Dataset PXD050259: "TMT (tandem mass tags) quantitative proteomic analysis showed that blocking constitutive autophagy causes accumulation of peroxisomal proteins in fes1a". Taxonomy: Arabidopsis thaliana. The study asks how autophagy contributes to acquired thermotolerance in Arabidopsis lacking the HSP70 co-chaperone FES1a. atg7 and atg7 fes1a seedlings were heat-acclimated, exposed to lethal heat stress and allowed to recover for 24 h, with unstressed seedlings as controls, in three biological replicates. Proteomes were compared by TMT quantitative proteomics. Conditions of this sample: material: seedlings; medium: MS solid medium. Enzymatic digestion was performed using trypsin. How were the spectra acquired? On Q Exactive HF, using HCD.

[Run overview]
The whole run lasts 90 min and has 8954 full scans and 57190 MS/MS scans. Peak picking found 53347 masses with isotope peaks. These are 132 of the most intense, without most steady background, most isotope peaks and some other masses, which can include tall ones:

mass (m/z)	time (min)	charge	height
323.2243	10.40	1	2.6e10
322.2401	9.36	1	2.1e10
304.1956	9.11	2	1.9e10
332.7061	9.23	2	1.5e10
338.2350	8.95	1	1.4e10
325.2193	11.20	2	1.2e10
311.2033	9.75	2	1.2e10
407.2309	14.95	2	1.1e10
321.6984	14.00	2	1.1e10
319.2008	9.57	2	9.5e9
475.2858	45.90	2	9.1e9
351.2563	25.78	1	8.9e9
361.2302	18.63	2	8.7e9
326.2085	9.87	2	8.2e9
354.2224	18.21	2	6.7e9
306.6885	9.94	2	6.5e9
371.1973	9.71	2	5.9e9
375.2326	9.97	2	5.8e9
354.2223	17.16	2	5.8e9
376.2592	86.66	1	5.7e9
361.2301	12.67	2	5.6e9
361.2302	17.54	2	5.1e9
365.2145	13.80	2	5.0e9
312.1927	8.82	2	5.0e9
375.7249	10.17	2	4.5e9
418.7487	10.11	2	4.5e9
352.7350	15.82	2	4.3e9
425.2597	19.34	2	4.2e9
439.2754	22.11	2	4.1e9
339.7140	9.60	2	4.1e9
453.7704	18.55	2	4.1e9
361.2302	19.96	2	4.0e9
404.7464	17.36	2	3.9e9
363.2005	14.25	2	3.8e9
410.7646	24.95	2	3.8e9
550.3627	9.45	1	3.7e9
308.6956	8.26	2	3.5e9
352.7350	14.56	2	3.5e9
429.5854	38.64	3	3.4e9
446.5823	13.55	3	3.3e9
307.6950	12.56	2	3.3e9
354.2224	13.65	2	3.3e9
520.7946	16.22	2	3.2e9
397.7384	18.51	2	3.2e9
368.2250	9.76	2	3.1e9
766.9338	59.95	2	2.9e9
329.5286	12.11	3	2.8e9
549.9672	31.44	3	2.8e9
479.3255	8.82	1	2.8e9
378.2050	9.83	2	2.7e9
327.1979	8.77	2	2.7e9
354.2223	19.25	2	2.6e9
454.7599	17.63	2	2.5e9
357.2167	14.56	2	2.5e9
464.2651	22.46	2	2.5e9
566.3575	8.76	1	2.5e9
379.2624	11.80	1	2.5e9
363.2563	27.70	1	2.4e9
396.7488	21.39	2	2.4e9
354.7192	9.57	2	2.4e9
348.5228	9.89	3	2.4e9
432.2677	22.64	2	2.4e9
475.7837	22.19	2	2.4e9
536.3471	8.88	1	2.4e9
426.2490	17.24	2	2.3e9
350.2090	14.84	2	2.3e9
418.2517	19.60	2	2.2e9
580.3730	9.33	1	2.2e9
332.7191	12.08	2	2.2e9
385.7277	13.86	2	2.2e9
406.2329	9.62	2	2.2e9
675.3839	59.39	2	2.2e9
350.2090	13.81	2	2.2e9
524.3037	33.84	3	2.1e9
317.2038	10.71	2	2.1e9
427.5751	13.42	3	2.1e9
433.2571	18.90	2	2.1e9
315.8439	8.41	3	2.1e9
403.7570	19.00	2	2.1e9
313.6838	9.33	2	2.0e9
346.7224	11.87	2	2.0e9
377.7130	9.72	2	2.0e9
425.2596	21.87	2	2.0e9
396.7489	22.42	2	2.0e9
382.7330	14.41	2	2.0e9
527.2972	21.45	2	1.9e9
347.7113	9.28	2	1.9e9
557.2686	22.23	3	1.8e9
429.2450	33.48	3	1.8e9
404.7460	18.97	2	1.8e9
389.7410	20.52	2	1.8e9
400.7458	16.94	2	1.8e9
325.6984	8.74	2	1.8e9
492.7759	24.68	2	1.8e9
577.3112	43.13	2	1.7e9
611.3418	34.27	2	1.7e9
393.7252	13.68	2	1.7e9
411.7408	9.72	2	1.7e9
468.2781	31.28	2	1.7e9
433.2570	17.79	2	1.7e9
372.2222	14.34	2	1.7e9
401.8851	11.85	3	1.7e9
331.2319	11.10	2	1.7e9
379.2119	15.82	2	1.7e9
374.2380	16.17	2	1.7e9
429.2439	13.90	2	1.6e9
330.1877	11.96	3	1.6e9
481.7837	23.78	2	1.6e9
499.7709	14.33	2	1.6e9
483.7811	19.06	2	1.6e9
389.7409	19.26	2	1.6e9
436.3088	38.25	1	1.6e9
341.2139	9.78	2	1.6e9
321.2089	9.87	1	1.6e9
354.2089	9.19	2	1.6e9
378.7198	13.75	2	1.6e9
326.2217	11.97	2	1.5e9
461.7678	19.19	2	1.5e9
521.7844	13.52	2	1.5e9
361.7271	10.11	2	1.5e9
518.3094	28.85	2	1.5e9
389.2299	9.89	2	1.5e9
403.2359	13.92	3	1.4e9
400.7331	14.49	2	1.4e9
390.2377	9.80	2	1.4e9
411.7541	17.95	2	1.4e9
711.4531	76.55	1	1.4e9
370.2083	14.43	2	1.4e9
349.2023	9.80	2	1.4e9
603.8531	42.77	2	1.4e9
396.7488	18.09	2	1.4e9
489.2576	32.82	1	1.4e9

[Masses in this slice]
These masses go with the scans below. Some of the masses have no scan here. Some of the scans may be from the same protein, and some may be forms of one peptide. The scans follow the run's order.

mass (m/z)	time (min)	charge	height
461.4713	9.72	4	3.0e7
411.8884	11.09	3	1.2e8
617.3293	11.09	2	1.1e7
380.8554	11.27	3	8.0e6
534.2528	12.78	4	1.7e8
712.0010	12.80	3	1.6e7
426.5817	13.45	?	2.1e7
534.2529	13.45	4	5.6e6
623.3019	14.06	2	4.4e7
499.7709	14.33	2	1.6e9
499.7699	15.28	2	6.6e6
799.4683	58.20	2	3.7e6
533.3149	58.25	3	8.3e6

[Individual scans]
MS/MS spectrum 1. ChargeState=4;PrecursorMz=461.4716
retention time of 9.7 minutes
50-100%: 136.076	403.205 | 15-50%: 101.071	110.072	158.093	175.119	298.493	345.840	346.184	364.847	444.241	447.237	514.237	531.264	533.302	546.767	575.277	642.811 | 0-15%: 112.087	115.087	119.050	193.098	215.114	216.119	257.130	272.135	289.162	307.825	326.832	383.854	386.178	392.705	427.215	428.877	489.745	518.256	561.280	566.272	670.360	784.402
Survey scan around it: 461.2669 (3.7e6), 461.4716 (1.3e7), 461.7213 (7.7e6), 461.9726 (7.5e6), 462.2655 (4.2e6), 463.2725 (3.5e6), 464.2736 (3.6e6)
Interpretation: [+304.2071]-GGGGHGGHGGGGYQGGGGR [firm, 99%]
Protein: Glycine-rich protein 3 short isoform (GRP3S, Q9ZSJ6)
Marked peaks: [(175.119, "y1"), (289.162, "y3"), (346.184, "y4"), (403.205, "y5"), (531.264, "y6"), (533.302, "b4"), (670.360, "b5"), (784.402, "b7"), (392.705, "b7 2+"), (307.825, "b8 3+"), (489.745, "b9 2+"), (326.832, "b9 3+"), (518.256, "b10 2+"), (345.840, "b10 3+"), (546.767, "b11 2+"), (364.847, "b11 3+"), (575.277, "b12 2+"), (383.854, "b12 3+"), (158.093, "y1-NH3"), (215.114, "y2-NH3"), (272.135, "y3-NH3"), (386.178, "y5-NH3"), (514.237, "y6-NH3"), (566.272, "b12-H2O 2+"), (101.071, "imm Q"), (110.072, "imm H"), (112.087, "imm R-NH3"), (136.076, "imm Y")]

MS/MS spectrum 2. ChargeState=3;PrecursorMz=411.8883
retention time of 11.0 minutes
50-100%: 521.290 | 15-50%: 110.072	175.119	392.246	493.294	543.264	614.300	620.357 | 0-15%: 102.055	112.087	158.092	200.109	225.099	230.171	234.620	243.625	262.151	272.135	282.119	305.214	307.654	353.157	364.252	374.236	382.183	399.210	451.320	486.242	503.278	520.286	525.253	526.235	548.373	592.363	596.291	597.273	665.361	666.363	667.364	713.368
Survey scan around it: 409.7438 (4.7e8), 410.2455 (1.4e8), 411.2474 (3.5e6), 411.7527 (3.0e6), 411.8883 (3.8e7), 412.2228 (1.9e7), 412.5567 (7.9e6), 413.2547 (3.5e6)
Interpretation: [+304.2071]-SEVAGSHSR [firm, 99%]
Protein: NAD(P)-binding Rossmann-fold superfamily protein (At5g15910, Q949S7)
Marked peaks: [(175.119, "y1"), (262.151, "y2"), (399.210, "y3"), (200.109, "y3 2+"), (486.242, "y4"), (243.625, "y4 2+"), (543.264, "y5"), (272.135, "y5 2+"), (614.300, "y6"), (307.654, "y6 2+"), (713.368, "y7"), (392.246, "b1"), (521.290, "b2"), (620.357, "b3"), (158.092, "y1-NH3"), (382.183, "y3-NH3"), (234.620, "y4-H2O 2+"), (525.253, "y5-H2O"), (526.235, "y5-NH3"), (596.291, "y6-H2O"), (597.273, "y6-NH3"), (503.278, "b2-H2O"), (364.252, "a1"), (493.294, "a2"), (592.363, "a3"), (225.099, "internal SH"), (282.119, "internal GSH"), (353.157, "internal AGSH"), (102.055, "imm E"), (110.072, "imm H"), (112.087, "imm R-NH3"), (305.214, "intact tag")]

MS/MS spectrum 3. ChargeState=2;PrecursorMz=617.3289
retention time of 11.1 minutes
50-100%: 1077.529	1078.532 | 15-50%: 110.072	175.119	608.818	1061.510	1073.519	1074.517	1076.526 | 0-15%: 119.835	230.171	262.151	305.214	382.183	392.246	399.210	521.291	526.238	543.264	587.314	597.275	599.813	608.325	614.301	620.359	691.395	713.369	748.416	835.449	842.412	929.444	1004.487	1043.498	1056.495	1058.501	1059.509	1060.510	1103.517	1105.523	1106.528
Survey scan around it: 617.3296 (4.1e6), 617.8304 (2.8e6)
The same neutral mass as scan 2, at another charge and at about the same time. The peaks in common include that scan's b2, b3, y1, y2, y3, y5, y6 and y7.
Interpretation: [+304.2071]-SEVAGSHSR [firm, 99%]
Protein: NAD(P)-binding Rossmann-fold superfamily protein (At5g15910, Q949S7)
Marked peaks: [(175.119, "y1"), (262.151, "y2"), (399.210, "y3"), (543.264, "y5"), (614.301, "y6"), (713.369, "y7"), (842.412, "y8"), (392.246, "b1"), (521.291, "b2"), (620.359, "b3"), (691.395, "b4"), (748.416, "b5"), (835.449, "b6"), (382.183, "y3-NH3"), (526.238, "y5-NH3"), (597.275, "y6-NH3"), (608.325, "p-H2O 2+"), (608.818, "p-NH3 2+"), (110.072, "imm H"), (305.214, "intact tag")]

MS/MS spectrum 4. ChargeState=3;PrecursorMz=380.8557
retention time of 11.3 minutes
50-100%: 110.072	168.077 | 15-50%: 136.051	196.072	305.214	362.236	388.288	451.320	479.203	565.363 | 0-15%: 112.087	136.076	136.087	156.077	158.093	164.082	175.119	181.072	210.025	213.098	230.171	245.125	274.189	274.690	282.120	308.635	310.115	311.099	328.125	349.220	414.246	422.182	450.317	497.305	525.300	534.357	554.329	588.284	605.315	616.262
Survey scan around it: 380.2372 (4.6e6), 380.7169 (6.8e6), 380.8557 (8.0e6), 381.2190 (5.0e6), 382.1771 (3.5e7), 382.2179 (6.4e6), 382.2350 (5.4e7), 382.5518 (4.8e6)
Interpretation: [+304.2071]-GYHGC[+57.0215]SR [firm, 99%]
Protein: Glycine-rich protein 3 short isoform (GRP3S, Q9ZSJ6)
Marked peaks: [(175.119, "y1"), (422.182, "y3"), (479.203, "y4"), (616.262, "y5"), (308.635, "y5 2+"), (362.236, "b1"), (525.300, "b2"), (158.093, "y1-NH3"), (245.125, "y2-NH3"), (497.305, "a2"), (110.072, "imm H"), (112.087, "imm R-NH3"), (136.076, "imm Y"), (305.214, "intact tag")]

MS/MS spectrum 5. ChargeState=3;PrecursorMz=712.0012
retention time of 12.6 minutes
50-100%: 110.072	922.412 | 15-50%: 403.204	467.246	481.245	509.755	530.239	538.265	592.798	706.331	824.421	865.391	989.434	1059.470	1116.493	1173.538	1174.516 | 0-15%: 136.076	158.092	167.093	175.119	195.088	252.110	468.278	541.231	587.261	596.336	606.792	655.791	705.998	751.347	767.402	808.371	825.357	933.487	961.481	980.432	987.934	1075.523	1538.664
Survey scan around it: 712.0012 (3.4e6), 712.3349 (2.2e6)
Relative to scan 1, the neutral mass is about 291.12 Da heavier. Shared peaks include scan 1's y1 and y5. Moved by the same mass, divided by the ion's charge: scan 1's b4 to 824.421 (b6 here), b5 to 961.481 (b7 here), b7 to 1075.523 (b9 here), b7 2+ to 538.265 (b9 2+ here).
Interpretation: [+304.2071]-YQGGGGHGGHGGGGYQGGGGR [firm, 99%]
Protein: Glycine-rich protein 3 short isoform (GRP3S, Q9ZSJ6)
Marked peaks: [(175.119, "y1"), (403.204, "y5"), (751.347, "y8"), (808.371, "y9"), (865.391, "y10"), (922.412, "y11"), (1059.470, "y12"), (530.239, "y12 2+"), (1116.493, "y13"), (587.261, "y14 2+"), (655.791, "y15 2+"), (1538.664, "y19"), (468.278, "b1"), (596.336, "b2"), (767.402, "b5"), (824.421, "b6"), (961.481, "b7"), (481.245, "b7 2+"), (509.755, "b8 2+"), (1075.523, "b9"), (538.265, "b9 2+"), (606.792, "b10 2+"), (980.432, "b20 2+"), (158.092, "y1-NH3"), (825.357, "y20-NH3 2+"), (933.487, "a7"), (705.998, "p-H2O 3+"), (706.331, "p-NH3 3+"), (167.093, "internal GH-CO"), (195.088, "internal GH"), (252.110, "internal GGH"), (110.072, "imm H"), (136.076, "imm Y")]

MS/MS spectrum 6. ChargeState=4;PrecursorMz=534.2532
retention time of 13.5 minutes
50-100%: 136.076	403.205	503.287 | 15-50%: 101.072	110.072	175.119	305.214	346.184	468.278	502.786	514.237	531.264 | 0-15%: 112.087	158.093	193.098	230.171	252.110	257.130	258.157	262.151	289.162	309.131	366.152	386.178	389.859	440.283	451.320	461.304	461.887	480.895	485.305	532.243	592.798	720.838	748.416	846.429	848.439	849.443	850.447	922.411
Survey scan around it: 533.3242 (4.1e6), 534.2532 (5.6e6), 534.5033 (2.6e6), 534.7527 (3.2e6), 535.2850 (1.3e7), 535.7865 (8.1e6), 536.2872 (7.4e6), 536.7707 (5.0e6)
The same neutral mass as scan 5, at another charge. Shared peaks include scan 5's b1, y1, y5 and y11.
Interpretation: [+304.2071]-YQGGGGHGGHGGGGYQGGGGR [good, 90%]
Protein: Glycine-rich protein 3 short isoform (GRP3S, Q9ZSJ6)
Marked peaks: [(175.119, "y1"), (289.162, "y3"), (346.184, "y4"), (403.205, "y5"), (531.264, "y6"), (922.411, "y11"), (468.278, "b1"), (461.887, "b13 3+"), (720.838, "b14 2+"), (480.895, "b14 3+"), (158.093, "y1-NH3"), (386.178, "y5-NH3"), (514.237, "y6-NH3"), (440.283, "a1"), (252.110, "internal GGH"), (309.131, "internal GGGH"), (101.072, "imm Q"), (110.072, "imm H"), (112.087, "imm R-NH3"), (136.076, "imm Y"), (305.214, "intact tag")]

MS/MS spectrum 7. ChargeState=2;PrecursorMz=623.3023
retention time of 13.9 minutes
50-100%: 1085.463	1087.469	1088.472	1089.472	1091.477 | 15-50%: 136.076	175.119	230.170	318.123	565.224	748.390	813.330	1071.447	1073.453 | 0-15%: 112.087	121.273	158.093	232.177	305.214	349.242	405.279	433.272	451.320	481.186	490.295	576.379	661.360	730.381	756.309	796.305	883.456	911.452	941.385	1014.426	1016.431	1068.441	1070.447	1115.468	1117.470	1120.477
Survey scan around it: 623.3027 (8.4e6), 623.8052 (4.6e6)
Interpretation: [+304.2071]-QGGGGSYC[+57.0215]R [firm, 99%]
Protein: Glycine-rich protein 3 short isoform (GRP3S, Q9ZSJ6)
Marked peaks: [(175.119, "y1"), (756.309, "y7"), (813.330, "y8"), (433.272, "b1"), (490.295, "b2"), (661.360, "b5"), (748.390, "b6"), (911.452, "b7"), (158.093, "y1-NH3"), (318.123, "y2-NH3"), (481.186, "y3-NH3"), (796.305, "y8-NH3"), (730.381, "b6-H2O"), (405.279, "a1"), (883.456, "a7"), (112.087, "imm R-NH3"), (136.076, "imm Y"), (305.214, "intact tag")]

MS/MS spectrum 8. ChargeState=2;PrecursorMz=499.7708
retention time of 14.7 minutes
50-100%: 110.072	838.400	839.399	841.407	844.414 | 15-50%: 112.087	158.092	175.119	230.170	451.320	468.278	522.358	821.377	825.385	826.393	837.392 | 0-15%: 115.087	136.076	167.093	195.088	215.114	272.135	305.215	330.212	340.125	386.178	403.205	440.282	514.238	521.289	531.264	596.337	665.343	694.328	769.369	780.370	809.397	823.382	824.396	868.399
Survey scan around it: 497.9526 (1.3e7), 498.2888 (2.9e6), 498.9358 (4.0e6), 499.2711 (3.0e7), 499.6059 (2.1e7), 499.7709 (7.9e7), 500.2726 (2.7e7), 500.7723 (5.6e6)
Compared with scan 1, the neutral mass is about 844.33 Da lighter. Shared peaks include that scan's y1, y5 and y6.
Interpretation: [+304.2071]-YQGGGGR [good, 85%]
Protein: Glycine-rich protein 3 short isoform (GRP3S, Q9ZSJ6) (or a close relative)
Marked peaks: [(175.119, "y1"), (403.205, "y5"), (531.264, "y6"), (468.278, "b1"), (596.337, "b2"), (158.092, "y1-NH3"), (215.114, "y2-NH3"), (272.135, "y3-NH3"), (386.178, "y5-NH3"), (514.238, "y6-NH3"), (440.282, "a1"), (112.087, "imm R-NH3"), (136.076, "imm Y"), (305.215, "intact tag")]

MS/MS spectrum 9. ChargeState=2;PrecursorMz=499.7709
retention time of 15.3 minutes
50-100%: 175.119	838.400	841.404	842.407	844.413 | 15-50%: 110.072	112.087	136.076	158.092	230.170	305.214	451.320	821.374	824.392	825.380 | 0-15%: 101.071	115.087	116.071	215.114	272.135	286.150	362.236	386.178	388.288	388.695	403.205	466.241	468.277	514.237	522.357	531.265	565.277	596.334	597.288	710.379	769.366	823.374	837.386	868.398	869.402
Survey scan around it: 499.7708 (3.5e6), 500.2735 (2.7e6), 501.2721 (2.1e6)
The same precursor as scan 8. The peaks in common include scan 8's b1, b2, y1, y5 and y6.
Interpretation: [+304.2071]-YQGGGGR [good, 90%]
Protein: Glycine-rich protein 3 short isoform (GRP3S, Q9ZSJ6) (or a close relative)
Marked peaks: [(175.119, "y1"), (403.205, "y5"), (531.265, "y6"), (468.277, "b1"), (596.334, "b2"), (710.379, "b4"), (158.092, "y1-NH3"), (215.114, "y2-NH3"), (272.135, "y3-NH3"), (386.178, "y5-NH3"), (514.237, "y6-NH3"), (101.071, "imm Q"), (112.087, "imm R-NH3"), (136.076, "imm Y"), (305.214, "intact tag")]

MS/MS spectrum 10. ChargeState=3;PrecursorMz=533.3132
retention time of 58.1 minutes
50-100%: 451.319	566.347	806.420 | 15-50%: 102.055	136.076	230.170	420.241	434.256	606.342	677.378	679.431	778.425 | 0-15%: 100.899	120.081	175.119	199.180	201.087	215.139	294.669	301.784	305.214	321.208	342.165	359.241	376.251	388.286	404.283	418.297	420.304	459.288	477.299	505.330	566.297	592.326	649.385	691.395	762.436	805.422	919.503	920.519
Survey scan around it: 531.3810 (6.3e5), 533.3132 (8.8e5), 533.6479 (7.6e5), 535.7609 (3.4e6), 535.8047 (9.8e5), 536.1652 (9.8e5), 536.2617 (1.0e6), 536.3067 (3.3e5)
Interpretation: [+304.2071]-ATEAEILDK[+304.2071] [firm, 99%]
Protein: NAD(P)-binding Rossmann-fold superfamily protein (At5g15910, Q949S7)
Marked peaks: [(451.319, "y1"), (566.347, "y2"), (679.431, "y3"), (376.251, "b1"), (477.299, "b2"), (606.342, "b3"), (677.378, "b4"), (806.420, "b5"), (919.503, "b6"), (459.288, "b2-H2O"), (649.385, "a4"), (778.425, "a5"), (201.087, "internal EA"), (102.055, "imm E"), (305.214, "intact tag")]

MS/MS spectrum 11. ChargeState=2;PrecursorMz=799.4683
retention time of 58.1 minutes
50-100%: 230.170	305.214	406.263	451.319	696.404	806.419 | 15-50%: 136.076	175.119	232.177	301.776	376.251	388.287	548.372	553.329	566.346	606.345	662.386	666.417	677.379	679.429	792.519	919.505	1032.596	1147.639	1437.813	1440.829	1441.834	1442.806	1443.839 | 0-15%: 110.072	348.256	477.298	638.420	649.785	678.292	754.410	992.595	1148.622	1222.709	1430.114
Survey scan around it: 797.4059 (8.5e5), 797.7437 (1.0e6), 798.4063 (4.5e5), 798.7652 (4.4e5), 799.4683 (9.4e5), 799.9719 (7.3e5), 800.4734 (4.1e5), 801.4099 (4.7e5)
The same neutral mass as scan 10, in a different charge state and at about the same time. Recurring here: that scan's b2, b3, b4, b5, b6, y1, y2 and y3.
Interpretation: [+304.2071]-ATEAEILDK[+304.2071] [firm, 99%]
Protein: NAD(P)-binding Rossmann-fold superfamily protein (At5g15910, Q949S7)
Marked peaks: [(451.319, "y1"), (566.346, "y2"), (679.429, "y3"), (792.519, "y4"), (992.595, "y6"), (376.251, "b1"), (477.298, "b2"), (606.345, "b3"), (677.379, "b4"), (806.419, "b5"), (919.505, "b6"), (1032.596, "b7"), (348.256, "a1"), (305.214, "intact tag")]

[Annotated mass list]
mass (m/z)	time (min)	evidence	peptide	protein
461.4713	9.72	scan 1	[+304.2071]-GGGGHGGHGGGGYQGGGGR	GRP3S
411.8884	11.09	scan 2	[+304.2071]-SEVAGSHSR	NAD(P)-binding Rossmann-fold superfamily protein (Q949S7)
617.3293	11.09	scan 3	[+304.2071]-SEVAGSHSR	NAD(P)-binding Rossmann-fold superfamily protein (Q949S7)
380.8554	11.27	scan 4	[+304.2071]-GYHGC[+57.0215]SR	GRP3S
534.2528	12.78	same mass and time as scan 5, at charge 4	[+304.2071]-YQGGGGHGGHGGGGYQGGGGR	GRP3S
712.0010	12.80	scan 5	[+304.2071]-YQGGGGHGGHGGGGYQGGGGR	GRP3S
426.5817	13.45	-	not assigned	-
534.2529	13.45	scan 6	[+304.2071]-YQGGGGHGGHGGGGYQGGGGR	GRP3S
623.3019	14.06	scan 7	[+304.2071]-QGGGGSYC[+57.0215]R	GRP3S
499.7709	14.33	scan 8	[+304.2071]-YQGGGGR	GRP3S (or a close relative)
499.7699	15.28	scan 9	[+304.2071]-YQGGGGR	GRP3S (or a close relative)
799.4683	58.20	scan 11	[+304.2071]-ATEAEILDK[+304.2071]	NAD(P)-binding Rossmann-fold superfamily protein (Q949S7)
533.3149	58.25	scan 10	[+304.2071]-ATEAEILDK[+304.2071]	NAD(P)-binding Rossmann-fold superfamily protein (Q949S7)

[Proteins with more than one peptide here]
- Scans 1, 4, 5, 6, 7, 8 and 9: 5 peptides of Glycine-rich protein 3 short isoform (GRP3S, Q9ZSJ6). These scans cover residues 52-72, 80-88 and 95-101 of its 116 residues. 1 of the peptides could also come from a close relative.
- Scans 2, 3, 10 and 11: 2 peptides of NAD(P)-binding Rossmann-fold superfamily protein (At5g15910, Q949S7). These scans cover residues 32-40 and 170-178 of its 269 residues.